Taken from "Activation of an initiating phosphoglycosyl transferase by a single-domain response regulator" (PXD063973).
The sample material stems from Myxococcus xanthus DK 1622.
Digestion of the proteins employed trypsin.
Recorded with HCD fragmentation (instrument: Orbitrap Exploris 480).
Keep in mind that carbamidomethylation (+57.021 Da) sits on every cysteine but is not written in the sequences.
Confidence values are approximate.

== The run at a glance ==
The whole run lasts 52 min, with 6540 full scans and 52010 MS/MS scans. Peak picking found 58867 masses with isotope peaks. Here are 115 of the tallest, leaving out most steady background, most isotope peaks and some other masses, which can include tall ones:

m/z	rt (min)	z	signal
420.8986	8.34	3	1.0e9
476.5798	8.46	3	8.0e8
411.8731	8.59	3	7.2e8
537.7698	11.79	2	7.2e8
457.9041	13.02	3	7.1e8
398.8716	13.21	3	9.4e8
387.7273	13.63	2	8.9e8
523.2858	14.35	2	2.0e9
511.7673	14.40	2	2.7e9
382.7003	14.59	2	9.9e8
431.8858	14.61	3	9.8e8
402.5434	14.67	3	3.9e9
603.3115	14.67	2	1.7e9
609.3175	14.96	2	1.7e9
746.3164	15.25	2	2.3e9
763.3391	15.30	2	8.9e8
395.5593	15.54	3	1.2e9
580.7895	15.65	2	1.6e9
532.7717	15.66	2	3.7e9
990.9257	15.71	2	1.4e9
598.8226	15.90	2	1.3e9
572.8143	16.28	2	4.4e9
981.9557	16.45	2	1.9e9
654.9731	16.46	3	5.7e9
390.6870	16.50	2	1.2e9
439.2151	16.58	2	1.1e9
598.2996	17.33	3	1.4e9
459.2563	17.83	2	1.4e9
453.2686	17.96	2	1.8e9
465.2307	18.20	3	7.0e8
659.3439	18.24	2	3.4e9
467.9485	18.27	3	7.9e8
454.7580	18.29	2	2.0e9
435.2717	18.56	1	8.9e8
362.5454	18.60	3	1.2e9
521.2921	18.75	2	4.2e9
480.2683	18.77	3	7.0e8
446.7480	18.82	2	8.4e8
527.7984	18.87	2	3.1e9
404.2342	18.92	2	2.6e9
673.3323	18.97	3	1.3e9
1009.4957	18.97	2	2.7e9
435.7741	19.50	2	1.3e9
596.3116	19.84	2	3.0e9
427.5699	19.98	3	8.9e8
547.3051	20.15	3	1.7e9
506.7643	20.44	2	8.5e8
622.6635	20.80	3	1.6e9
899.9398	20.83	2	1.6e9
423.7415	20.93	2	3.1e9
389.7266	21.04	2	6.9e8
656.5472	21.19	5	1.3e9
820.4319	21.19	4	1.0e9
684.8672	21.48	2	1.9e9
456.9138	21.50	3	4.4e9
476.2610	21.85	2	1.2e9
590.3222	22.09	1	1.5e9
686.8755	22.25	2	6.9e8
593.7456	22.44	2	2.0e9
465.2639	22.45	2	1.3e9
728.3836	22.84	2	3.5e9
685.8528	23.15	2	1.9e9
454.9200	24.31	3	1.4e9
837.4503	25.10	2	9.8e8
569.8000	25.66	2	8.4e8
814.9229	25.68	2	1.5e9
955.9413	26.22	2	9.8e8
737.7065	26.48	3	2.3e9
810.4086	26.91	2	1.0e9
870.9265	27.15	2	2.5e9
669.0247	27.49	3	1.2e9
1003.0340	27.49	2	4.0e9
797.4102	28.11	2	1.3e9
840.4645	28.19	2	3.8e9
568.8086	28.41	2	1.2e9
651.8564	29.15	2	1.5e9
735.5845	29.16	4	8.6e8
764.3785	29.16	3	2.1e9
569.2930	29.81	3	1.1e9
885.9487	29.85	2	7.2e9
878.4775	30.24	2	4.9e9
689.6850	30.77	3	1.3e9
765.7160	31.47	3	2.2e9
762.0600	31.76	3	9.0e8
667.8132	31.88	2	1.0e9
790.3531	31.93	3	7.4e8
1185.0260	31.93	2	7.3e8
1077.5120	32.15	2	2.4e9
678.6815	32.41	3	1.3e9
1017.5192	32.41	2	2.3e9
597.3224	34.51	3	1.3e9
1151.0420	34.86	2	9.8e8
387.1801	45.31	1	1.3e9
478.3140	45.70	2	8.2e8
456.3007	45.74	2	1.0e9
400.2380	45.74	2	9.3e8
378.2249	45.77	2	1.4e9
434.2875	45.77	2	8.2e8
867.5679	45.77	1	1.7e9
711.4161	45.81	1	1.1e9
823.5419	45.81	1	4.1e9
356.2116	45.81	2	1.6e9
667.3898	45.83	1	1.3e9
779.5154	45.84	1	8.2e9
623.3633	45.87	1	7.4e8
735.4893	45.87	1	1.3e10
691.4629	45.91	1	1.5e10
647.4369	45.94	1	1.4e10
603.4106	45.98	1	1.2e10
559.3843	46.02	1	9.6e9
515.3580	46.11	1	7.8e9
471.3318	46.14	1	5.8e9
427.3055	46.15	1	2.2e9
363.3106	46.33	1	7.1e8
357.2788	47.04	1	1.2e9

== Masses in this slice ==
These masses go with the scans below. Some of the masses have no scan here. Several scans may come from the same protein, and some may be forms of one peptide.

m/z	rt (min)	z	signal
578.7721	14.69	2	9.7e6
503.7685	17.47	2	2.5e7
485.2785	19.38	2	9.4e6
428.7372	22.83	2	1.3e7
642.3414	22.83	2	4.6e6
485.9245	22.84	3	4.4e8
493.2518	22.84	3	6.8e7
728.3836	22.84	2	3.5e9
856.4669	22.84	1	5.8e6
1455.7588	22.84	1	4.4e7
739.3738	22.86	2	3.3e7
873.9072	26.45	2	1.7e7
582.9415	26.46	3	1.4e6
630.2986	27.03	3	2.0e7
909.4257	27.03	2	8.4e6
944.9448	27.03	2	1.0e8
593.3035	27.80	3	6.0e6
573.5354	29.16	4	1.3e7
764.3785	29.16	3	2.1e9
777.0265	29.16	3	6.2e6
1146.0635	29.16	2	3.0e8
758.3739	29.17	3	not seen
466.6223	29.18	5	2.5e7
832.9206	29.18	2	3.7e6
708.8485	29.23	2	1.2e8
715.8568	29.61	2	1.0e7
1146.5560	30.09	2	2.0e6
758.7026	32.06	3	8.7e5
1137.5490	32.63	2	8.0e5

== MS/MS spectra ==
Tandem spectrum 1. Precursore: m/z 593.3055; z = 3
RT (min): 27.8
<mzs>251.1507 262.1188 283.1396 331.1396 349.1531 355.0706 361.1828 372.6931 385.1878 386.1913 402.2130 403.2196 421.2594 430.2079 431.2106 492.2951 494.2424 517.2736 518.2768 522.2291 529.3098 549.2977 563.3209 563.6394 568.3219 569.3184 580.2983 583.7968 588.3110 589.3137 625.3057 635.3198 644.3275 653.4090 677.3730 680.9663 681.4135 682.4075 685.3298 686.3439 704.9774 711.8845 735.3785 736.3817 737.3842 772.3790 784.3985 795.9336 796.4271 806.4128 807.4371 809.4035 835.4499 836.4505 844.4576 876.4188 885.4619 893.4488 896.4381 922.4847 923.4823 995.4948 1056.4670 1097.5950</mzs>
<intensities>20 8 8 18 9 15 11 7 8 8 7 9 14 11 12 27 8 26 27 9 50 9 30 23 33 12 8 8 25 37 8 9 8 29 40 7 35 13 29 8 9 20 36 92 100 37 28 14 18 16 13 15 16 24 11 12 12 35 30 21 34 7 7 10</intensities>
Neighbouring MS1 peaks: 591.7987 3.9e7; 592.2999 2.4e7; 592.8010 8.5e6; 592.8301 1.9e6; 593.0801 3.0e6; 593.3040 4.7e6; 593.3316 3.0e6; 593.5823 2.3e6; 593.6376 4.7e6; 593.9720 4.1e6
Peptide candidates:
#1 IHPGYGFLSENAAFVR [0.99]
Peak identities: {"251.15": "b2", "421.26": "y3", "492.30": "y4", "625.31": "b6", "677.37": "y6", "772.38": "b7", "806.41": "y7", "876.42": "y8-NH3", "885.46": "b8", "893.45": "y8"}

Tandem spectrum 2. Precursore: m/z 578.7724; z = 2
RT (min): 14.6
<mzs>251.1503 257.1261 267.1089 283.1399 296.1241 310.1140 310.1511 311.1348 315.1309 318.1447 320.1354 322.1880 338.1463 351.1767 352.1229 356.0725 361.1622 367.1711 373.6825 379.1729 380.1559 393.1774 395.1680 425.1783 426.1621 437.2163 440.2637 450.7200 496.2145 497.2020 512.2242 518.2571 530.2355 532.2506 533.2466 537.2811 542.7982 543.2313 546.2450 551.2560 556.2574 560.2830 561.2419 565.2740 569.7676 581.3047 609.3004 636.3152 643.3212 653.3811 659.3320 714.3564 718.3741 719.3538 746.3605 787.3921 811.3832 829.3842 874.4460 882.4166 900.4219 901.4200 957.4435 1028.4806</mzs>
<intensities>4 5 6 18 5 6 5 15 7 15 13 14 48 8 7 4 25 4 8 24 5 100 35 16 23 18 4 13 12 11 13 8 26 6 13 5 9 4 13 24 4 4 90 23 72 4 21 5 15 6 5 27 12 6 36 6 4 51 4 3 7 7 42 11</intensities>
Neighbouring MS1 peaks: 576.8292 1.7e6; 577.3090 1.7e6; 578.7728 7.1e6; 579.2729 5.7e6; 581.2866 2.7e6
Peptide candidates:
#1 QAGADAIHPGYG [0.99]
Peak identities: {"251.15": "IH internal", "257.13": "b3", "296.12": "y3", "310.15": "b4-H2O", "311.13": "b4-NH3", "315.13": "AGAD internal", "318.14": "PGY internal", "322.19": "AIH internal", "373.68": "b8-H2O^2", "393.18": "y4", "425.18": "b5-H2O", "426.16": "b5-NH3", "437.22": "DAIH internal", "496.21": "b6-H2O", "497.20": "b6-NH3", "530.24": "y5", "532.25": "b11-H2O^2", "569.77": "prec-H2O^2", "609.30": "b7-H2O", "643.32": "y6", "714.36": "y7", "746.36": "b8-H2O", "829.38": "y8", "882.42": "y9-H2O", "900.42": "y9", "901.42": "b10-NH3", "957.44": "y10", "1028.48": "y11"}

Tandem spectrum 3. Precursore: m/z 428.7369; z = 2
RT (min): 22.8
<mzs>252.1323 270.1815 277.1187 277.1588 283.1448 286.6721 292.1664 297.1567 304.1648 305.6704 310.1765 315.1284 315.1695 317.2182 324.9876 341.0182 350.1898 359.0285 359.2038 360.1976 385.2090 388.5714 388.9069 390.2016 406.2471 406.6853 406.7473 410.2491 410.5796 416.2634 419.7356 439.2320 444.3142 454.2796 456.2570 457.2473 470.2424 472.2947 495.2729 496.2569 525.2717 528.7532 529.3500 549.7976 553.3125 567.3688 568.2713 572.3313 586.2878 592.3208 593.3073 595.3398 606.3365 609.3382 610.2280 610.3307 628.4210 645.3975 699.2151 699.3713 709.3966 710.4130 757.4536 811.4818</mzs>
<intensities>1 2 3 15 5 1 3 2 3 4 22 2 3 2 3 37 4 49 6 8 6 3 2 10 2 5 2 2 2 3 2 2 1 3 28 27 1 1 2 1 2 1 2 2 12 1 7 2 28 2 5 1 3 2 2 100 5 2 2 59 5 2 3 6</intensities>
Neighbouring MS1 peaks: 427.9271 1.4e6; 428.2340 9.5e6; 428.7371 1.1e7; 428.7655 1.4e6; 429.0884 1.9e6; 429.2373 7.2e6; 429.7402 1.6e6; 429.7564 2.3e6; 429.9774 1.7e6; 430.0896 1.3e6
Peptide candidates:
#1 FVGPPPSR [0.99]
Peak identities: {"252.13": "GPP internal", "277.16": "y5^2", "292.17": "PPP internal", "297.16": "y6-NH3^2", "304.16": "b3", "305.67": "y6^2", "359.20": "y3", "419.74": "prec-H2O^2", "439.23": "y4-NH3", "456.26": "y4", "553.31": "y5", "592.32": "y6-H2O", "593.31": "y6-NH3", "610.33": "y6", "709.40": "y7"}

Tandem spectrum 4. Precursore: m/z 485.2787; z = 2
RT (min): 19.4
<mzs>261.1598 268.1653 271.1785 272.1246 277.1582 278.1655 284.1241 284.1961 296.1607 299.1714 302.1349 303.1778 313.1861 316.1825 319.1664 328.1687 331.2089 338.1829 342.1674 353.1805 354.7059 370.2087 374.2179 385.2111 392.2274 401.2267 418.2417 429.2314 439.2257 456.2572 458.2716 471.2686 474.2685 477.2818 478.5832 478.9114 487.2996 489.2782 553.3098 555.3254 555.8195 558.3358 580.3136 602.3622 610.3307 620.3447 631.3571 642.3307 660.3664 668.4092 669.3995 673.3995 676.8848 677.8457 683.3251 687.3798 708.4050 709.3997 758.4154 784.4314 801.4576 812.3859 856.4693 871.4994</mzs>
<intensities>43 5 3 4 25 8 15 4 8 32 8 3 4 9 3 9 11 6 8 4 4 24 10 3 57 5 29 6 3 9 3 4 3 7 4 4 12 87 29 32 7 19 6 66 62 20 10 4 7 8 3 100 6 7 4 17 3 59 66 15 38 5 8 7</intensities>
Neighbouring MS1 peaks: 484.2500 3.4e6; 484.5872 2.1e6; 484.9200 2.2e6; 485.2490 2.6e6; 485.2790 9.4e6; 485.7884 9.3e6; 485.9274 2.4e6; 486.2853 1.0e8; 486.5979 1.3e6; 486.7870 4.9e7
Against scan 3, this peptide measures about 113.08 Da heavier. Recurring here: scan 3's y4, y5, y5^2, y6 and y7.
Peptide candidates:
#1 IFVGPPPSR [0.99]
Peak identities: {"261.16": "b2", "277.16": "y5^2", "439.23": "y4-NH3", "456.26": "y4", "553.31": "y5", "610.33": "y6", "708.41": "b7", "709.40": "y7", "856.47": "y8"}

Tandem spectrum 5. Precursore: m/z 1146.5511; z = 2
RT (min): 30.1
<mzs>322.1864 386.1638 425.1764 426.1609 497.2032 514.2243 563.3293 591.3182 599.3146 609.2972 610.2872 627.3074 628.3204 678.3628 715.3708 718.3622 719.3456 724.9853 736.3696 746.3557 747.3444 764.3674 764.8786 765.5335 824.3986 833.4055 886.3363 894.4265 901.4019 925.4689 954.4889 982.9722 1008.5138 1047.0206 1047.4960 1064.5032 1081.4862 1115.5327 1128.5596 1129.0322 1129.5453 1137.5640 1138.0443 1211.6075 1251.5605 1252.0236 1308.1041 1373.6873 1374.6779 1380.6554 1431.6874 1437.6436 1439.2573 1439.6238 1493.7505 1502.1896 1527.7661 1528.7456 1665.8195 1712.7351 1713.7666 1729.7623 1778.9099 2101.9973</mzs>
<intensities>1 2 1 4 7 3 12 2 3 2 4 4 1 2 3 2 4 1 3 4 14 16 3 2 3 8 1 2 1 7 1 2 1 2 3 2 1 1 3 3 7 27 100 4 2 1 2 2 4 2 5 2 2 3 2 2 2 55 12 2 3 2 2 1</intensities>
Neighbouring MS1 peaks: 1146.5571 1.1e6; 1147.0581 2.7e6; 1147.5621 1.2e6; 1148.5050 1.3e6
Against scan 2, this peptide measures about 1135.56 Da heavier. Moved by the same mass: scan 2's y3 to 1431.69 (y13 here), y4 to 1528.75 (y14 here), y5 to 1665.82 (y15 here), y6 to 1778.91 (y16 here).
Peptide candidates:
#1 QAGADAIHPGYGFLSEN(deam)AAFVR [0.99]
Peak identities: {"322.19": "AIH internal", "425.18": "b5-H2O", "426.16": "b5-NH3", "497.20": "b6-NH3", "514.22": "b6", "563.33": "y5", "599.31": "a7", "609.30": "b7-H2O", "610.29": "b7-NH3", "627.31": "b7", "678.36": "y6", "736.37": "a8", "746.36": "b8-H2O", "747.34": "b8-NH3", "764.37": "b8", "764.88": "y14^2", "824.40": "y15-H2O^2", "833.41": "y15^2", "894.43": "y8", "901.40": "b10-NH3", "925.47": "y17^2", "982.97": "y18^2", "1047.02": "y20^2", "1081.49": "b11", "1137.56": "prec-H2O^2", "1138.04": "prec-NH3^2", "1211.61": "y11", "1374.68": "y12", "1380.66": "b14-H2O", "1431.69": "y13", "1528.75": "y14", "1665.82": "y15", "1712.74": "b17-NH3", "1729.76": "b17", "1778.91": "y16"}

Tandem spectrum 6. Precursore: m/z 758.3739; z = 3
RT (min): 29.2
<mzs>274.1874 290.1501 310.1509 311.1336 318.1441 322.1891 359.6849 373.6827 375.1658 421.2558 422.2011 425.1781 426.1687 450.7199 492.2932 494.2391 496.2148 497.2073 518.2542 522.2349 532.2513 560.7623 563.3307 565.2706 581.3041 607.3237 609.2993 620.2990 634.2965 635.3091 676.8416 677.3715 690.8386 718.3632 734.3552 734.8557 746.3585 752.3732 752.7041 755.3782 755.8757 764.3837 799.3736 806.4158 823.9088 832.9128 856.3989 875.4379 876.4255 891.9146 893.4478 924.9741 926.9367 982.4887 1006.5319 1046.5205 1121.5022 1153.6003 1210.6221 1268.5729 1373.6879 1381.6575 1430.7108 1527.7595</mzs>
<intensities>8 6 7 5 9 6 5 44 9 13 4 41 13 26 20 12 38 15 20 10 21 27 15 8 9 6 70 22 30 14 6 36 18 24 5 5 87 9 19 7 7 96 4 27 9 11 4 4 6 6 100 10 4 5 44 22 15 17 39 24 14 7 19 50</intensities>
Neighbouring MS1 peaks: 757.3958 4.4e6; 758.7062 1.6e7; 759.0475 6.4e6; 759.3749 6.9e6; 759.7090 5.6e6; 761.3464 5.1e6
Peptide candidates: none found

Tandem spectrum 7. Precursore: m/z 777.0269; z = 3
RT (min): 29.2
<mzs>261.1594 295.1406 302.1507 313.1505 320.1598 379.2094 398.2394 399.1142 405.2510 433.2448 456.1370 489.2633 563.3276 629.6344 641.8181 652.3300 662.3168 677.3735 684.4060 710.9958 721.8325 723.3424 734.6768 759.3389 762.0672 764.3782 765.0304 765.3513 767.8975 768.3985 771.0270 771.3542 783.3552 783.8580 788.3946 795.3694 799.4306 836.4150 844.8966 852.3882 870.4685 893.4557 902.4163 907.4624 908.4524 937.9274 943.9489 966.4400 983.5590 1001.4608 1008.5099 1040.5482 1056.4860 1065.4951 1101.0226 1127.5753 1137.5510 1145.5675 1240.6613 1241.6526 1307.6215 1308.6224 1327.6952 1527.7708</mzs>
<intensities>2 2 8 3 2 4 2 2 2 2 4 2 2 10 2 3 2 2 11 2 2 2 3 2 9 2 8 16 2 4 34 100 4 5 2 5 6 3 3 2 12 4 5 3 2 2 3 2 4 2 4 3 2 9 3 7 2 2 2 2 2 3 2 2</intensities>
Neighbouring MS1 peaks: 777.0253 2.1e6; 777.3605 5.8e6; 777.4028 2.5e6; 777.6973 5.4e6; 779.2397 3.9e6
Peptide candidates:
#1 QAGADAIHPGYGFLSENAAFVR, carrying a calcium ion in place of two protons (+37.947 Da) at an undetermined site [0.40]
#2 none of these [0.60]
Peak identities: {"261.16": "FL internal", "563.33": "y5", "677.37": "y6", "764.38": "y14^2", "771.03": "prec-H2O^3", "771.35": "prec-NH3^3", "788.39": "y7-H2O", "893.46": "y8", "1001.46": "y18^2", "1056.49": "y20-H2O^2", "1065.50": "y20^2", "1101.02": "y21^2", "1527.77": "y14"}

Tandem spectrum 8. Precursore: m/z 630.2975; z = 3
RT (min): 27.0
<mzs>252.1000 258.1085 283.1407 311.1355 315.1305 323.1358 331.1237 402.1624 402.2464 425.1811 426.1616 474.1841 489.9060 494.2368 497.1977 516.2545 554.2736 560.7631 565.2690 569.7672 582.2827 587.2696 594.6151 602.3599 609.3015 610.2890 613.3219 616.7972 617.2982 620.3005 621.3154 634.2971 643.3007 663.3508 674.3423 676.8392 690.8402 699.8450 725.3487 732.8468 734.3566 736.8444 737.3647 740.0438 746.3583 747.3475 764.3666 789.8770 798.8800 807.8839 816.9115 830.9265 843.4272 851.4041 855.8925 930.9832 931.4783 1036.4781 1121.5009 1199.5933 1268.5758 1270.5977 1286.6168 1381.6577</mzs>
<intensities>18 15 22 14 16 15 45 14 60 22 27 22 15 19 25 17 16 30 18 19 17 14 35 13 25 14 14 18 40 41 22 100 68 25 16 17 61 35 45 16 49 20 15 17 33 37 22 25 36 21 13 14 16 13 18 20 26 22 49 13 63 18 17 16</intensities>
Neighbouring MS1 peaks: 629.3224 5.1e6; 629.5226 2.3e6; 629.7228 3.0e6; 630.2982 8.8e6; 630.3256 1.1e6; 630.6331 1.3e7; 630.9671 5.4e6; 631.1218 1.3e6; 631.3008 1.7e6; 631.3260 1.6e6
Peptide candidates:
#1 QAGADAIHPGYGFLSENAA [0.90]
Peak identities: {"258.11": "y3-NH3", "311.14": "b4-NH3", "315.13": "ENA internal", "331.12": "SEN internal", "402.16": "SENA internal", "425.18": "b5-H2O", "426.16": "b5-NH3", "474.18": "y5-NH3", "497.20": "b6-NH3", "560.76": "b12-H2O^2", "569.77": "b12^2", "587.27": "y6-NH3", "609.30": "b7-H2O", "610.29": "b7-NH3", "634.30": "b13-H2O^2", "643.30": "b13^2", "690.84": "b14-H2O^2", "699.85": "b14^2", "734.36": "b15-H2O^2", "746.36": "b8-H2O", "747.35": "b8-NH3", "764.37": "b8", "798.88": "b16-H2O^2", "807.88": "b16^2", "855.89": "b17-H2O^2", "1121.50": "b12-NH3", "1268.58": "b13-NH3", "1381.66": "b14-NH3"}

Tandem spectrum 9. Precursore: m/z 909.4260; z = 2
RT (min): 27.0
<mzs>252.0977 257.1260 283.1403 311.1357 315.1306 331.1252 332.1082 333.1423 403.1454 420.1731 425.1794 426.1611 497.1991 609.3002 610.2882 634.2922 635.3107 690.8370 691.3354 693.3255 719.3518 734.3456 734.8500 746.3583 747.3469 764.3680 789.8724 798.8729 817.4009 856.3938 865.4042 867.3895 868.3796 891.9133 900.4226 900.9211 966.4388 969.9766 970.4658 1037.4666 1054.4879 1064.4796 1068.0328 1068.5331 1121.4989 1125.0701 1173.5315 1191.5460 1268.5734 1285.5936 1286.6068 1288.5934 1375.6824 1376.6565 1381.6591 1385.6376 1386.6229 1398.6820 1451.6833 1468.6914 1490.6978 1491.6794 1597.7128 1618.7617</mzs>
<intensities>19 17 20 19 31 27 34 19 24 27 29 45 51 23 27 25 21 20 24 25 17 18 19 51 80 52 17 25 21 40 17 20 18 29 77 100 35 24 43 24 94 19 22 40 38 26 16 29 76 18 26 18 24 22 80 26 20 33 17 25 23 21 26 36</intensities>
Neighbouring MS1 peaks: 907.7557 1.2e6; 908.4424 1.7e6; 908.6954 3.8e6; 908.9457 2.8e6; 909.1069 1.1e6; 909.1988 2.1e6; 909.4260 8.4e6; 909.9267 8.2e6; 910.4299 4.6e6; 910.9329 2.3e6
Compared with scan 2, the neutral mass is about 661.31 Da heavier. Recurring here: scan 2's b3. Shifted by that mass: that scan's y4 to 1054.49 (y10 here), y5 to 1191.55 (y11 here), y7 to 1375.68 (y13 here), y8 to 1490.70 (y14 here), y10 to 1618.76 (y16 here).
Peptide candidates:
#1 QAGADAIHPGYGFLSENA [0.99]
Peak identities: {"257.13": "b3", "311.14": "b4-NH3", "315.13": "y3-H2O", "331.13": "SEN internal", "333.14": "y3", "403.15": "y4-NH3", "420.17": "y4", "425.18": "b5-H2O", "426.16": "b5-NH3", "497.20": "b6-NH3", "609.30": "b7-H2O", "610.29": "b7-NH3", "634.29": "b13-H2O^2", "690.84": "b14-H2O^2", "691.34": "b14-NH3^2", "734.35": "b15-H2O^2", "734.85": "b15-NH3^2", "746.36": "b8-H2O", "747.35": "b8-NH3", "764.37": "b8", "798.87": "b16-H2O^2", "856.39": "b17-NH3^2", "900.42": "y8", "900.92": "prec-NH3^2", "1037.47": "y10-NH3", "1054.49": "y10", "1064.48": "b11-NH3", "1121.50": "b12-NH3", "1173.53": "y11-H2O", "1191.55": "y11", "1268.57": "b13-NH3", "1285.59": "b13", "1286.61": "y12-H2O", "1375.68": "y13", "1381.66": "b14-NH3", "1398.68": "b14", "1468.69": "b15-NH3", "1490.70": "y14", "1597.71": "b16-NH3", "1618.76": "y16"}

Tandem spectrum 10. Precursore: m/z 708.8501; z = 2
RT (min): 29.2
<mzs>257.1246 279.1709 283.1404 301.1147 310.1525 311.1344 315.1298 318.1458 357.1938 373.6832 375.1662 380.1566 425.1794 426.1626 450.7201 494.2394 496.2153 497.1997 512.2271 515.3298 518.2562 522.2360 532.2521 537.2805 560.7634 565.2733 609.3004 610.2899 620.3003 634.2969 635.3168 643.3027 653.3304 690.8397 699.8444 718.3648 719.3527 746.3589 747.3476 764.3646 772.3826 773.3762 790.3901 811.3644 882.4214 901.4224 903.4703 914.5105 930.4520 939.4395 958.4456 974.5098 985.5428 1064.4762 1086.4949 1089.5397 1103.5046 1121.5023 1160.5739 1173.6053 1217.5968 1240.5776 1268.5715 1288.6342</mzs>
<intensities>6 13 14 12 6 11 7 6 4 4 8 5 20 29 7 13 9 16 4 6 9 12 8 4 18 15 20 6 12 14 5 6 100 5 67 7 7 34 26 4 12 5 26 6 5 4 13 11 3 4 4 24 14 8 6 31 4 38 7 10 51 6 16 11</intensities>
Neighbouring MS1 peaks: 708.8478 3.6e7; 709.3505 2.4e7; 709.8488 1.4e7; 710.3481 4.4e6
Compared with scan 2, this peptide measures about 260.16 Da heavier. Recurring here: scan 2's b3. Shifted by that mass: that scan's y4 to 653.33 (y6 here), y5 to 790.39 (y7 here), y6 to 903.47 (y8 here), y7 to 974.51 (y9 here), y8 to 1089.54 (y10 here).
Peptide candidates:
#1 QAGADAIHPGYGFL [0.99]
Peak identities: {"257.12": "b3", "279.17": "y2", "310.15": "b4-H2O", "311.13": "b4-NH3", "315.13": "AGAD internal", "318.15": "PGY internal", "373.68": "b8-H2O^2", "375.17": "PGYG internal", "425.18": "b5-H2O", "426.16": "b5-NH3", "450.72": "b10-H2O^2", "496.22": "b6-H2O", "497.20": "b6-NH3", "522.24": "PGYGF internal", "532.25": "b11-H2O^2", "560.76": "b12-H2O^2", "609.30": "y12^2", "610.29": "b7-NH3", "634.30": "b13-H2O^2", "643.30": "b13^2", "653.33": "y6", "699.84": "prec-H2O^2", "746.36": "b8-H2O", "747.35": "b8-NH3", "764.36": "b8", "790.39": "y7", "901.42": "b10-NH3", "903.47": "y8", "974.51": "y9", "1064.48": "b11-NH3", "1089.54": "y10", "1121.50": "b12-NH3", "1160.57": "y11", "1217.60": "y12", "1268.57": "b13-NH3", "1288.63": "y13"}

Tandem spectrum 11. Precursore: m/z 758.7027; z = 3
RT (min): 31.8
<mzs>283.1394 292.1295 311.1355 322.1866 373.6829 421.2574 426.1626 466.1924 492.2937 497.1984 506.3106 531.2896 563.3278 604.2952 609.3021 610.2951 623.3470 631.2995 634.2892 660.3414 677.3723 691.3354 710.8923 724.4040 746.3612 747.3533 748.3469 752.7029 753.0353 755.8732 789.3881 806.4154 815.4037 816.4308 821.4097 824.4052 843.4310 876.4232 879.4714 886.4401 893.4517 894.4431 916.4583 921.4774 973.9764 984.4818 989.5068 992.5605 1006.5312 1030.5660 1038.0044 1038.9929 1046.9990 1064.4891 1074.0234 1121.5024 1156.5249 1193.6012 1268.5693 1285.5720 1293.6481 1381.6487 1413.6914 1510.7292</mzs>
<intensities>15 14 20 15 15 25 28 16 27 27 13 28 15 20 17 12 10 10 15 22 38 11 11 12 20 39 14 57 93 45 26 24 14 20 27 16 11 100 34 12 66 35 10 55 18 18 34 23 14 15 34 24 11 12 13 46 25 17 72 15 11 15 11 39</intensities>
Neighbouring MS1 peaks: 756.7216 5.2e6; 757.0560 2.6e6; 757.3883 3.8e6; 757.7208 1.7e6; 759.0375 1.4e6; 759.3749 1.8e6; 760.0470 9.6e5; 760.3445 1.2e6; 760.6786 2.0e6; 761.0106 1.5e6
Against scan 1, this peptide measures about 496.19 Da heavier. Recurring here: scan 1's y3, y4, y6, y7 and y8. Shifted by that mass: scan 1's b2 to 747.35 (b8 here), b6 to 1121.50 (b12 here), b7 to 1268.57 (b13 here), b8 to 1381.65 (b14 here).
Peptide candidates:
#1 (pyro)-QAGADAIHPGYGFLSENAAFVR [0.99]
Peak identities: {"283.14": "a4", "311.14": "b4", "322.19": "AIH internal", "421.26": "y3", "426.16": "b5", "492.29": "y4", "497.20": "b6", "563.33": "y5", "660.34": "y6-NH3", "677.37": "y6", "691.34": "b14^2", "747.35": "b8", "752.70": "prec-H2O^3", "753.04": "prec-NH3^3", "755.87": "y14-NH3^2", "789.39": "y7-NH3", "806.42": "y7", "824.41": "y15-NH3^2", "876.42": "y8-NH3", "893.45": "y8", "916.46": "y17-NH3^2", "973.98": "y18-NH3^2", "989.51": "y9-NH3", "1006.53": "y9", "1038.00": "y20-NH3^2", "1064.49": "b11", "1121.50": "b12", "1193.60": "y11-NH3", "1268.57": "b13", "1381.65": "b14", "1413.69": "y13-NH3", "1510.73": "y14-NH3"}

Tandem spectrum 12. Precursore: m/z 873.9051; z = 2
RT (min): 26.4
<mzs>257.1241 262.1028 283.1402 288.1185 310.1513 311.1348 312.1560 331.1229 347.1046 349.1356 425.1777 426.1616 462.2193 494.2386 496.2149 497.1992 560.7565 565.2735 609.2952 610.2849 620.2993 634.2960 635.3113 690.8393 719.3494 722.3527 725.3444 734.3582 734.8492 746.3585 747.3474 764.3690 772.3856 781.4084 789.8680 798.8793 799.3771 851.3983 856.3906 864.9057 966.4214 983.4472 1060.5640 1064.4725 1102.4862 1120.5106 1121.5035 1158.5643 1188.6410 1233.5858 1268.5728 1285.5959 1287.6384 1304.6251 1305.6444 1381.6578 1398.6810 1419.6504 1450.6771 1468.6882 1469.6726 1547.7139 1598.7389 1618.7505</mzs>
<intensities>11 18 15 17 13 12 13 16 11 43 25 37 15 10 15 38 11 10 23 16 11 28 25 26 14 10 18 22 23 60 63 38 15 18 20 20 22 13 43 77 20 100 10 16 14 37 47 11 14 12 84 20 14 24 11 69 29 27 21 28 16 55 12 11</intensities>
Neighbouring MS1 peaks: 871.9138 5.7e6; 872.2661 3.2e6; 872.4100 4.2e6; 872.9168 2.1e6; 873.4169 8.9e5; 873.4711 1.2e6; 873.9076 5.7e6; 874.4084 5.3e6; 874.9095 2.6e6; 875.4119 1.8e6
Against scan 9, this peptide measures about 71.04 Da lighter. Recurring here: scan 9's b3, b8, b13 and b14. Moved by the same mass: that scan's y3 to 262.10 (y2 here), y4 to 349.14 (y3 here), y10 to 983.45 (y9 here), y11 to 1120.51 (y10 here), y13 to 1304.63 (y12 here).
Peptide candidates:
#1 QAGADAIHPGYGFLSEN [0.99]
Peak identities: {"257.12": "b3", "262.10": "y2", "310.15": "b4-H2O", "311.13": "b4-NH3", "331.12": "y3-H2O", "349.14": "y3", "425.18": "b5-H2O", "426.16": "b5-NH3", "462.22": "y4", "496.21": "b6-H2O", "497.20": "b6-NH3", "560.76": "y10^2", "610.28": "b7-NH3", "634.30": "b13-H2O^2", "690.84": "b14-H2O^2", "734.36": "b15-H2O^2", "734.85": "b15-NH3^2", "746.36": "b8-H2O", "747.35": "b8-NH3", "764.37": "b8", "798.88": "b16-H2O^2", "799.38": "b16-H2O^2 M+1", "864.91": "prec-H2O^2", "966.42": "y9-NH3", "983.45": "y9", "1064.47": "b11-NH3", "1102.49": "y10-H2O", "1120.51": "y10", "1121.50": "b12-NH3", "1233.59": "y11", "1268.57": "b13-NH3", "1285.60": "b13", "1304.63": "y12", "1381.66": "b14-NH3", "1398.68": "b14", "1419.65": "y13", "1468.69": "b15-NH3", "1547.71": "y15", "1618.75": "y16"}

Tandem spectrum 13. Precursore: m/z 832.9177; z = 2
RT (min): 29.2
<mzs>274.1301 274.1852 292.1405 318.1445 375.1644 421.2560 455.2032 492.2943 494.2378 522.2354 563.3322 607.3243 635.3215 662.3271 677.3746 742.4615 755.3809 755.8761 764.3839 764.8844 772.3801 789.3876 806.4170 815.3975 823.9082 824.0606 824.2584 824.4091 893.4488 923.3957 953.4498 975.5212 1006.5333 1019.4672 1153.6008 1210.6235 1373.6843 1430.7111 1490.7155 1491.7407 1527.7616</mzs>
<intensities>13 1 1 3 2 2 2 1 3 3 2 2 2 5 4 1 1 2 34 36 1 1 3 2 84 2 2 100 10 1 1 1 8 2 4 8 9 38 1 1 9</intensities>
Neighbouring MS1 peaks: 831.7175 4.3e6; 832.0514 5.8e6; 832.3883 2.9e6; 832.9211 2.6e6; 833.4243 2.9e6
Relative to scan 1, the neutral mass is about 113.07 Da lighter. Recurring here: that scan's y3, y4, y6, y7 and y8. Moved by the same mass: that scan's b8 to 772.38 (b7 here).
Peptide candidates:
#1 HPGYGFLSENAAFVR [0.90]
Peak identities: {"274.13": "b3-H2O", "274.19": "y2", "292.14": "b3", "318.14": "PGY internal", "375.16": "PGYG internal", "421.26": "y3", "455.20": "b4", "492.29": "y4", "522.24": "PGYGF internal", "563.33": "y5", "635.32": "PGYGFL internal", "677.37": "y6", "755.38": "y14-H2O^2", "755.88": "y14-NH3^2", "764.38": "y14^2", "764.88": "y14^2 M+1", "772.38": "b7", "789.39": "y7-NH3", "806.42": "y7", "823.91": "prec-H2O^2", "824.41": "prec-H2O^2 M+1", "893.45": "y8", "1006.53": "y9", "1153.60": "y10", "1210.62": "y11", "1373.68": "y12", "1430.71": "y13", "1490.72": "b14", "1527.76": "y14"}

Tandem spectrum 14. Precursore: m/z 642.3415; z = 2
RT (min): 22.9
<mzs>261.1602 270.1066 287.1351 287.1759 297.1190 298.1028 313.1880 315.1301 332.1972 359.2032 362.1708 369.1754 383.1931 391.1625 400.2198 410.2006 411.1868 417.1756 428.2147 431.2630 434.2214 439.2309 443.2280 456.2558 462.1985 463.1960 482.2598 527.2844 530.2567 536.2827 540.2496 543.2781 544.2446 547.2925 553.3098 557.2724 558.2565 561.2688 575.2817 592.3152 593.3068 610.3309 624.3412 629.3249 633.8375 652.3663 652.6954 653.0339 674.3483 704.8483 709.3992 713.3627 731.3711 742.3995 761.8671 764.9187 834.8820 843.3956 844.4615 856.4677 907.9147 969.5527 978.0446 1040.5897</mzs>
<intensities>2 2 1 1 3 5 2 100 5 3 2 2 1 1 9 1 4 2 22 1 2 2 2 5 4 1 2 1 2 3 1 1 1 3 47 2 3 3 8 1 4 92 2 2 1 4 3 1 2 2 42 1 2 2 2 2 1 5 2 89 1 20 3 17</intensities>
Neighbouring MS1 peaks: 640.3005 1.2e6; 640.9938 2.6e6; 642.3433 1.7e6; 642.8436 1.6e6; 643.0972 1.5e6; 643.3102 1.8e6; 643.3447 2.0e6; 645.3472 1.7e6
Relative to scan 4, the neutral mass is about 314.13 Da heavier. Shared peaks include scan 4's y4, y5, y6, y7 and y8. Shifted by that mass: scan 4's b2 to 575.28 (b5 here).
Peptide candidates:
#1 DQAIFVGPPPSR [0.99]
Peak identities: {"261.16": "IF internal", "287.14": "a3", "297.12": "b3-H2O", "298.10": "b3-NH3", "313.19": "QAI internal", "315.13": "b3", "332.20": "AIF internal", "359.20": "y3", "400.22": "a4", "410.20": "b4-H2O", "411.19": "b4-NH3", "428.21": "b4", "431.26": "AIFV internal", "439.23": "y4-NH3", "456.26": "y4", "536.28": "y5-NH3", "553.31": "y5", "557.27": "b5-H2O", "558.26": "b5-NH3", "575.28": "b5", "592.32": "y6-H2O", "593.31": "y6-NH3", "610.33": "y6", "674.35": "b6", "709.40": "y7", "713.36": "b7-H2O", "731.37": "b7", "856.47": "y8", "969.55": "y9", "1040.59": "y10"}

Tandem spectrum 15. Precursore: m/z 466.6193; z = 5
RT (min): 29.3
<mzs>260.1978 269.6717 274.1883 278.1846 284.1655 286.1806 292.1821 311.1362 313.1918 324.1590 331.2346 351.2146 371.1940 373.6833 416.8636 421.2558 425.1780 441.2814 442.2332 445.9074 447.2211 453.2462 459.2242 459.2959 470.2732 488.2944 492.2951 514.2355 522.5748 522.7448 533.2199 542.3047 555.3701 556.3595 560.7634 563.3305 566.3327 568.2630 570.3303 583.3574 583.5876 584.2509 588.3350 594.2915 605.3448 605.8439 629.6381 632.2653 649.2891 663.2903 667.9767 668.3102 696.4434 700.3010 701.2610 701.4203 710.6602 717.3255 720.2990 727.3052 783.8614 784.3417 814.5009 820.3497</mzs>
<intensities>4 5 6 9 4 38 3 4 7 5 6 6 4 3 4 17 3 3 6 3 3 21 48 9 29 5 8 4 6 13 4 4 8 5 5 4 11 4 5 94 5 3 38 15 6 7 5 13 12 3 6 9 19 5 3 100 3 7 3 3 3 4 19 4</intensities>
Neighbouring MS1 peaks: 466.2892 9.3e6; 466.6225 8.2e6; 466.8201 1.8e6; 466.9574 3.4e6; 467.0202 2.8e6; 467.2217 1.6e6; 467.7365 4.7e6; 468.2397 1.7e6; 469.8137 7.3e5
Peptide candidates:
#1 QAGADAIHPGYGFLSENAAFVR with a calcium ion in place of two protons (+37.947 Da) (unlocalised) [0.40]
#2 none of these [0.60]
Peak identities: {"274.19": "y2", "311.14": "b4-NH3", "373.68": "b8-H2O^2", "421.26": "y3", "425.18": "b5-H2O", "492.30": "y4", "514.24": "b6", "522.74": "y9^2", "560.76": "b12-H2O^2", "563.33": "y5", "568.26": "y15^3", "629.64": "y17^3", "667.98": "y18^3", "668.31": "y18^3 M+1", "710.66": "y20^3"}

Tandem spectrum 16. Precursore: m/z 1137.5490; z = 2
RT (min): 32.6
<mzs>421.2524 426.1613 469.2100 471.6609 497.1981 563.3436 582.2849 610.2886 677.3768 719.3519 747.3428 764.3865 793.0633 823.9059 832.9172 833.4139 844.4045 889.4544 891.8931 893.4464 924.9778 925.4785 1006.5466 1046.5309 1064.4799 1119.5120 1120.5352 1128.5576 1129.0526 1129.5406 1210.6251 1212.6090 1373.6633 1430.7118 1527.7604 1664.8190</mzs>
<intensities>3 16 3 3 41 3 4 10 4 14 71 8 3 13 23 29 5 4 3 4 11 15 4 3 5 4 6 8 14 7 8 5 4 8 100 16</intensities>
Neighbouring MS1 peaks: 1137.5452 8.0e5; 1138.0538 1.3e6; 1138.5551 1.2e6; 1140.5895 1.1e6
The same neutral mass as scan 11, in a different charge state. The peaks in common include that scan's b5, b6, b8, b11, y3, y6, y8 and y9.
Peptide candidates:
#1 (pyro)-QAGADAIHPGYGFLSENAAFVR [0.99]
Peak identities: {"421.25": "y3", "426.16": "b5", "497.20": "b6", "582.28": "a7", "610.29": "b7", "677.38": "y6", "719.35": "a8", "747.34": "b8", "764.39": "y14^2", "823.91": "y15-H2O^2", "832.92": "y15^2", "833.41": "y15^2 M+1", "844.40": "b9", "889.45": "y16^2", "891.89": "b18^2", "893.45": "y8", "924.98": "y17^2", "925.48": "y17^2 M+1", "1006.55": "y9", "1046.53": "y20^2", "1064.48": "b11", "1128.56": "prec-H2O^2", "1129.05": "prec-NH3^2", "1210.63": "y11", "1373.66": "y12", "1430.71": "y13", "1527.76": "y14", "1664.82": "y15"}

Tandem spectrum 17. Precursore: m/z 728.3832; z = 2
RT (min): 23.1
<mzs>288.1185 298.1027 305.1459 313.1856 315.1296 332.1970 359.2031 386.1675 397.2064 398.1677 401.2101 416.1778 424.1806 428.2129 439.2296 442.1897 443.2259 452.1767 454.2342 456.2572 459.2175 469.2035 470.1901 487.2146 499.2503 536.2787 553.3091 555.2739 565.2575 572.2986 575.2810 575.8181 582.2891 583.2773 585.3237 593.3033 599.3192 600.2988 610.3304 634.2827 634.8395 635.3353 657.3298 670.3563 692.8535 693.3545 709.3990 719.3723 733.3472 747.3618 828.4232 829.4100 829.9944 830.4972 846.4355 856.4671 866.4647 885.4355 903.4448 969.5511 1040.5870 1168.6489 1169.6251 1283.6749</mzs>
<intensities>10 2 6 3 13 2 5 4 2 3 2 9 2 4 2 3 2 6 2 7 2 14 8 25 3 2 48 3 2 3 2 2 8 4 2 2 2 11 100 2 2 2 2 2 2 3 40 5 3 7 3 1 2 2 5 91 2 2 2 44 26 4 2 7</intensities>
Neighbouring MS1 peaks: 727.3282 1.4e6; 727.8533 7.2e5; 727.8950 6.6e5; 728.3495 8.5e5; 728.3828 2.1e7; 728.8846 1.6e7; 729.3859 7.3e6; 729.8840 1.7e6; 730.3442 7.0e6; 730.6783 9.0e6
Relative to scan 14, the neutral mass is about 172.08 Da heavier. The two peak together, so the shorter may have broken off the longer in the ion source. The peaks in common include that scan's y3, y4, y5, y6, y7, y8, y9 and y10. Shifted by that mass: that scan's b3 to 487.21 (b5 here), b4 to 600.30 (b6 here), b5 to 747.36 (b7 here), b6 to 846.44 (b8 here).
Peptide candidates:
#1 TADQAIFVGPPPSR [0.99]
Peak identities: {"288.12": "b3", "313.19": "QAI internal", "315.13": "ADQ internal", "332.20": "AIF internal", "359.20": "y3", "386.17": "ADQA internal", "398.17": "b4-H2O", "416.18": "b4", "428.21": "DQAI internal", "439.23": "y4-NH3", "456.26": "y4", "459.22": "a5", "469.20": "b5-H2O", "470.19": "b5-NH3", "487.21": "b5", "536.28": "y5-NH3", "553.31": "y5", "575.82": "y11-H2O^2", "582.29": "b6-H2O", "583.28": "b6-NH3", "593.30": "y6-NH3", "600.30": "b6", "610.33": "y6", "709.40": "y7", "719.37": "prec-H2O^2", "747.36": "b7", "828.42": "b8-H2O", "829.41": "b8-NH3", "846.44": "b8", "856.47": "y8", "969.55": "y9", "1040.59": "y10", "1168.65": "y11", "1283.67": "y12"}

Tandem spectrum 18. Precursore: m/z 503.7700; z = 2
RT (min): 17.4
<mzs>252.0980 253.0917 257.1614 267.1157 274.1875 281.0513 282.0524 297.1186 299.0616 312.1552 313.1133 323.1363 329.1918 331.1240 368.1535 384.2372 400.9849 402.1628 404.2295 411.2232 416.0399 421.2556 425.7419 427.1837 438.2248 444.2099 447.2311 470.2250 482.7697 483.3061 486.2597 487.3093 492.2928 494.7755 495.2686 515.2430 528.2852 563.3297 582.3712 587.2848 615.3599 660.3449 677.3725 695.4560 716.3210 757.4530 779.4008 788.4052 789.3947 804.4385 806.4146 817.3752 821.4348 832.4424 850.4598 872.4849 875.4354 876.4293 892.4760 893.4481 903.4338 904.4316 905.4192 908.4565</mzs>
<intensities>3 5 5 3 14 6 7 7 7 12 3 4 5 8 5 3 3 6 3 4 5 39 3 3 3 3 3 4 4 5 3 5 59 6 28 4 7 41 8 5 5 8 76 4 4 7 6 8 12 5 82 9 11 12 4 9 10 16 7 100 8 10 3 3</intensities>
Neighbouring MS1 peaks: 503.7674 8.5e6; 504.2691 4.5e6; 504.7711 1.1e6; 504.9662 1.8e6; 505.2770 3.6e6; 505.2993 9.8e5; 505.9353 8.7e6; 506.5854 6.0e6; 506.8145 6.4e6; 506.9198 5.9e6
Relative to scan 13, this peptide measures about 658.30 Da lighter. The peaks in common include scan 13's y2, y3, y4, y5, y6, y7 and y8.
Peptide candidates:
#1 LSENAAFVR [0.99]
Peak identities: {"257.16": "y2-NH3", "274.19": "y2", "312.16": "b3-H2O", "313.11": "SEN-H2O internal", "331.12": "SEN internal", "402.16": "SENA internal", "404.23": "y3-NH3", "421.26": "y3", "427.18": "b4-NH3", "438.22": "y8-H2O^2", "444.21": "b4", "447.23": "y8^2", "492.29": "y4", "515.24": "b5", "563.33": "y5", "660.34": "y6-NH3", "677.37": "y6", "716.32": "b7-NH3", "788.41": "y7-H2O", "789.39": "y7-NH3", "806.41": "y7", "875.44": "y8-H2O", "876.43": "y8-NH3", "893.45": "y8"}

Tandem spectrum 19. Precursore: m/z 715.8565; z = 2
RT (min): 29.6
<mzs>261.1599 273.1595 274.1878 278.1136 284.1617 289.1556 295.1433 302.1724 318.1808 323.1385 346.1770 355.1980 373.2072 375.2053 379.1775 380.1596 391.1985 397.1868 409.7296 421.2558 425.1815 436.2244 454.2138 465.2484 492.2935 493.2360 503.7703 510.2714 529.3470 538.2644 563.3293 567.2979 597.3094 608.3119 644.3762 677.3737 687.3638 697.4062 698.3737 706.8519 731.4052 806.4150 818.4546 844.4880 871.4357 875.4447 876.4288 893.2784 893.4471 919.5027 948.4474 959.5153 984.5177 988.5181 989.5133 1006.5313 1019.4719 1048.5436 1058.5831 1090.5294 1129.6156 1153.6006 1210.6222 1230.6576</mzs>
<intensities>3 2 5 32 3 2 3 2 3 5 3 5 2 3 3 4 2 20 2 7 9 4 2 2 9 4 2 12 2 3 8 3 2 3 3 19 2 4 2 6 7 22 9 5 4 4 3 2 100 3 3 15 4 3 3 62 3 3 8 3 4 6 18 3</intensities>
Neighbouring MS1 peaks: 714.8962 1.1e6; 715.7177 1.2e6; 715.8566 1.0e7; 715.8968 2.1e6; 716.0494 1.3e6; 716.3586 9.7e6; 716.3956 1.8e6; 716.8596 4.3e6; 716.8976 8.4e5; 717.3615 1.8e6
Compared with scan 13, this peptide measures about 234.12 Da lighter. The peaks in common include that scan's y4, y5, y6, y7, y8, y9, y10 and y11. Moved by the same mass: scan 13's b7 to 538.26 (b5 here).
Peptide candidates:
#1 GYGFLSENAAFVR [0.99]
Peak identities: {"261.16": "FL internal", "274.19": "y2", "278.11": "b3", "318.18": "GFL internal", "397.19": "a4", "421.26": "y3", "425.18": "b4", "492.29": "y4", "503.77": "y9^2", "510.27": "a5", "538.26": "b5", "563.33": "y5", "677.37": "y6", "706.85": "prec-H2O^2", "806.42": "y7", "875.44": "y8-H2O", "876.43": "y8-NH3", "893.45": "y8", "988.52": "y9-H2O", "989.51": "y9-NH3", "1006.53": "y9", "1153.60": "y10", "1210.62": "y11"}

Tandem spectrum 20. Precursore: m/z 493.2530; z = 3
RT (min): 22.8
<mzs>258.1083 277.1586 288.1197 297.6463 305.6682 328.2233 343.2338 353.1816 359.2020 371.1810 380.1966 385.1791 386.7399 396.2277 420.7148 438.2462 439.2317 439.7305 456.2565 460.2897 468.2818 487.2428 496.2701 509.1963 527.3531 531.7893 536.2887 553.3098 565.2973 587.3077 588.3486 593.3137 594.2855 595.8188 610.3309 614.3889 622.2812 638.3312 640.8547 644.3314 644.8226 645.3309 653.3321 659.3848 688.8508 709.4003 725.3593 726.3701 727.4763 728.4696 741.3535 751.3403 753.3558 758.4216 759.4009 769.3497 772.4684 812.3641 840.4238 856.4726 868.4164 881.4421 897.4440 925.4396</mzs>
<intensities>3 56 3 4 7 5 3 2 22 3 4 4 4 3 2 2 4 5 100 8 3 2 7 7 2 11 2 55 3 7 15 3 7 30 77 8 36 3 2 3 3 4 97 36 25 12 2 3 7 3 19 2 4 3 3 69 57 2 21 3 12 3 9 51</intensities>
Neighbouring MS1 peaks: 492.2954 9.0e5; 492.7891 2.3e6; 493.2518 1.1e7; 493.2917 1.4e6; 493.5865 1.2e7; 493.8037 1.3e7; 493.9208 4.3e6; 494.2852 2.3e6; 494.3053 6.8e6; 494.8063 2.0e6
Peptide candidates: none found

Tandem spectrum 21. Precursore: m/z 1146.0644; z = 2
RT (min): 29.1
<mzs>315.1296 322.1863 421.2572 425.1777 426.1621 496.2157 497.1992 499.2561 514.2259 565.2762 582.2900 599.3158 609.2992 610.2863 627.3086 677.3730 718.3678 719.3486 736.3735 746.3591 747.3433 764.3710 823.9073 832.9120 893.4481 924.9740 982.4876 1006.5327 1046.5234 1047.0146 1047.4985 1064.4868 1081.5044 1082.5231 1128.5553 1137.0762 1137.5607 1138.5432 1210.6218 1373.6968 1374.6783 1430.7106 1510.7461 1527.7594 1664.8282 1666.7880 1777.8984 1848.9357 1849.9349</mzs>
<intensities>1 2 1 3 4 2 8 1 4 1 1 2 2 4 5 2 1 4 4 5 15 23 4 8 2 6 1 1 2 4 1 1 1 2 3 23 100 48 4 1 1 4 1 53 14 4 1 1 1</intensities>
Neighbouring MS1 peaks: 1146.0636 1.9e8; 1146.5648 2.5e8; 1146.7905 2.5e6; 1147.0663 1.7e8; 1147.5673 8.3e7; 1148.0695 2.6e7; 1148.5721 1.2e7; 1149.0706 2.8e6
Against scan 5, the neutral mass is about 0.97 Da lighter. The peaks in common include that scan's b6, b7, b8 and b11. Moved by the same mass: scan 5's y6 to 677.37, y8 to 893.45, y11 to 1210.62, y12 to 1373.70, y13 to 1430.71.
Peptide candidates:
#1 QAGADAIHPGYGFLSENAAFVR [0.99]
Peak identities: {"315.13": "ENA internal", "322.19": "AIH internal", "421.26": "y3", "425.18": "b5-H2O", "426.16": "b5-NH3", "496.22": "b6-H2O", "497.20": "b6-NH3", "514.23": "b6", "599.32": "a7", "609.30": "b7-H2O", "610.29": "b7-NH3", "627.31": "b7", "677.37": "y6", "736.37": "a8", "746.36": "b8-H2O", "747.34": "b8-NH3", "764.37": "b8", "823.91": "y15-H2O^2", "832.91": "y15^2", "893.45": "y8", "924.97": "y17^2", "982.49": "y18^2", "1006.53": "y9", "1046.52": "y20^2", "1064.49": "b11-NH3", "1081.50": "b11", "1137.08": "prec-H2O^2", "1137.56": "prec-NH3^2", "1138.54": "b12", "1210.62": "y11", "1373.70": "y12", "1430.71": "y13", "1510.75": "y14-NH3", "1527.76": "y14", "1664.83": "y15", "1777.90": "y16", "1848.94": "y17", "1849.93": "y17 M+1"}

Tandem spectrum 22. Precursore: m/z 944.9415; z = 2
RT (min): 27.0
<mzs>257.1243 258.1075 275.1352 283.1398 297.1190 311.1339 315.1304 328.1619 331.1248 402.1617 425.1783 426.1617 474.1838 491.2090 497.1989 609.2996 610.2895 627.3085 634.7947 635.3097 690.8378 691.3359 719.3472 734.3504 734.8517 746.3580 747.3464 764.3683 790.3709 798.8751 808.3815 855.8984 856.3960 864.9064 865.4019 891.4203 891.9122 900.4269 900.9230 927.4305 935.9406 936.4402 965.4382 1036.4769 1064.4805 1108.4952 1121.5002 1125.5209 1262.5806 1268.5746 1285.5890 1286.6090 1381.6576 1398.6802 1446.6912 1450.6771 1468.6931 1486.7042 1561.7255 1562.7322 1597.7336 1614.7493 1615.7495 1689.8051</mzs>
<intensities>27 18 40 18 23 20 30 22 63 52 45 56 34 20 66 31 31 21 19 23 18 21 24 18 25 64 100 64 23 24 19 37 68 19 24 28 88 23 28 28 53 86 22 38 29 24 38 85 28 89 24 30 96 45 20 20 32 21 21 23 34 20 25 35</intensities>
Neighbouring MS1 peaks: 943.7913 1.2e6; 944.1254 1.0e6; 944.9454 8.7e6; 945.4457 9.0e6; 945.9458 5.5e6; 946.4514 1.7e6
Compared with scan 9, the neutral mass is about 71.03 Da heavier. The two peak together, so the shorter may have broken off the longer in the ion source. The peaks in common include scan 9's b3, b8, b13 and b14. Moved by the same mass: scan 9's y4 to 491.21 (y5 here), y10 to 1125.52 (y11 here), y11 to 1262.58 (y12 here), y13 to 1446.69 (y14 here), y14 to 1561.73 (y15 here).
Peptide candidates:
#1 QAGADAIHPGYGFLSENAA [0.99]
Peak identities: {"257.12": "b3", "258.11": "y3-NH3", "275.14": "y3", "297.12": "ENA-H2O internal", "311.13": "b4-NH3", "315.13": "ENA internal", "328.16": "b4", "331.12": "SEN internal", "402.16": "SENA internal", "425.18": "b5-H2O", "426.16": "b5-NH3", "474.18": "y5-NH3", "491.21": "y5", "497.20": "b6-NH3", "609.30": "b7-H2O", "610.29": "b7-NH3", "627.31": "b7", "634.79": "b13-NH3^2", "690.84": "b14-H2O^2", "691.34": "b14-NH3^2", "734.35": "b15-H2O^2", "734.85": "b15-NH3^2", "746.36": "b8-H2O", "747.35": "b8-NH3", "764.37": "b8", "790.37": "y8-H2O", "798.88": "b16-H2O^2", "808.38": "y8", "855.90": "b17-H2O^2", "856.40": "b17-NH3^2", "864.91": "b17^2", "865.40": "b17^2 M+1", "891.42": "b18-H2O^2", "891.91": "b18-NH3^2", "900.43": "b18^2", "900.92": "b18^2 M+1", "935.94": "prec-H2O^2", "936.44": "prec-NH3^2", "1064.48": "b11-NH3", "1108.50": "y11-NH3", "1121.50": "b12-NH3", "1125.52": "y11", "1262.58": "y12", "1268.57": "b13-NH3", "1285.59": "b13", "1381.66": "b14-NH3", "1398.68": "b14", "1446.69": "y14", "1468.69": "b15-NH3", "1561.73": "y15", "1562.73": "y15 M+1", "1597.73": "b16-NH3", "1614.75": "b16", "1615.75": "y16-NH3"}

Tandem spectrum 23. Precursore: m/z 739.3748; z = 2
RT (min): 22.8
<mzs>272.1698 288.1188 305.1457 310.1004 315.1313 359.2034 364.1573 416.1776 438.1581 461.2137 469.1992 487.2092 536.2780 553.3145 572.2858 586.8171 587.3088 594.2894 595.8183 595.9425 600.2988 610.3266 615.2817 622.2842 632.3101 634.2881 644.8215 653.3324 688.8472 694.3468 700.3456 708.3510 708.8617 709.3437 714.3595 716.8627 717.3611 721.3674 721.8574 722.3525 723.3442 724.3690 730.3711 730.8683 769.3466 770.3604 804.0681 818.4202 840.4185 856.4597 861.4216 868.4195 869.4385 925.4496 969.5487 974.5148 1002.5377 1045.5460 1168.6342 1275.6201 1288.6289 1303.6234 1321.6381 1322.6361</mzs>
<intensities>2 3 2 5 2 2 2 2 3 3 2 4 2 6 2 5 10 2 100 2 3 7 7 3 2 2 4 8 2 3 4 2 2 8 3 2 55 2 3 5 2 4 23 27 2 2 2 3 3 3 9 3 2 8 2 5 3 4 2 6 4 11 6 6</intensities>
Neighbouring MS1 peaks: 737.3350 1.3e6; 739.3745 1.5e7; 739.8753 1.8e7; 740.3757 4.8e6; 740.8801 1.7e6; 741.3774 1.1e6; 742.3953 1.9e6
Relative to scan 17, this peptide measures about 21.98 Da heavier. Recurring here: that scan's y3, y5, y6, y8, y9 and y11. Moved by the same mass: scan 17's b3 to 310.10, b4 to 438.16, b6 to 622.28, b7 to 769.35, b8 to 868.42.
Peptide candidates:
#1 TADQAIFVGPPPSR plus a sodium ion in place of a proton (+21.982 Da), site not determined [0.90]
Peak identities: {"310.10": "b3", "359.20": "y3", "438.16": "b4", "536.28": "y5-NH3", "553.31": "y5", "610.33": "y6", "622.28": "b6", "644.82": "y12-NH3^2", "653.33": "y12^2", "688.85": "y13^2", "730.37": "prec-H2O^2", "730.87": "prec-NH3^2", "769.35": "b7", "840.42": "a8", "856.46": "y8", "868.42": "b8", "925.45": "b9", "969.55": "y9", "1168.63": "y11", "1288.63": "y12-NH3", "1303.62": "b13"}

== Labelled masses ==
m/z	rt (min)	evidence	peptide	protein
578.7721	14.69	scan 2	QAGADAIHPGYG	pccA
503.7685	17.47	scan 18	LSENAAFVR	pccA
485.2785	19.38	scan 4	IFVGPPPSR	pccA
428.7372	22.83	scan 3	FVGPPPSR	pccA
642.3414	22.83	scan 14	DQAIFVGPPPSR	pccA
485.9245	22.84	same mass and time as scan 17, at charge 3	TADQAIFVGPPPSR	pccA
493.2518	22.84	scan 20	unknown	-
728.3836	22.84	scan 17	TADQAIFVGPPPSR	pccA
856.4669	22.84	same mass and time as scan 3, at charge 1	FVGPPPSR	pccA
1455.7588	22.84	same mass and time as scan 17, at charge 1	TADQAIFVGPPPSR	pccA
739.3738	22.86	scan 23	TADQAIFVGPPPSR, carrying a sodium ion in place of a proton (+21.982 Da) at an undetermined site	pccA
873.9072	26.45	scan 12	QAGADAIHPGYGFLSEN	pccA
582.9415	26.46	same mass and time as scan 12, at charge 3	QAGADAIHPGYGFLSEN	pccA
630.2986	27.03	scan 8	QAGADAIHPGYGFLSENAA	pccA
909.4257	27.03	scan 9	QAGADAIHPGYGFLSENA	pccA
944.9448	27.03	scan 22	QAGADAIHPGYGFLSENAA	pccA
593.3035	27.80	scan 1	IHPGYGFLSENAAFVR	pccA
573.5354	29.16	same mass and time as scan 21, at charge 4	QAGADAIHPGYGFLSENAAFVR	pccA
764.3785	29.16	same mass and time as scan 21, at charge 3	QAGADAIHPGYGFLSENAAFVR	pccA
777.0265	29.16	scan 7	QAGADAIHPGYGFLSENAAFVR plus a calcium ion in place of two protons (+37.947 Da), site not determined (only a guess)	pccA, if the peptide is right
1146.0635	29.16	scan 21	QAGADAIHPGYGFLSENAAFVR	pccA
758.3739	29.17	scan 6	unknown	-
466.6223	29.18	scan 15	QAGADAIHPGYGFLSENAAFVR + a calcium ion in place of two protons (+37.947 Da) (site open) (only a guess)	pccA, if the peptide is right
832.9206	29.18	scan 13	HPGYGFLSENAAFVR	pccA
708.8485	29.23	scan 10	QAGADAIHPGYGFL	pccA
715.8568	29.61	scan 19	GYGFLSENAAFVR	pccA
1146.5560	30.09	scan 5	QAGADAIHPGYGFLSEN(deam)AAFVR	pccA
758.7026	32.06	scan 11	(pyro)-QAGADAIHPGYGFLSENAAFVR	pccA
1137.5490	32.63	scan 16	(pyro)-QAGADAIHPGYGFLSENAAFVR	pccA

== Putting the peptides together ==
- Scans 1, 2, 3, 4, 5, 8, 9, 10, 11, 12, 13, 14, 16, 17, 18, 19, 21, 22 and 23: 14 peptides of Propionyl-CoA carboxylase, alpha subunit (pccA, Q1DDA2). These scans cover residues 46-59 and 74-95 of its 505 residues. Scans 7 and 15 may belong here too.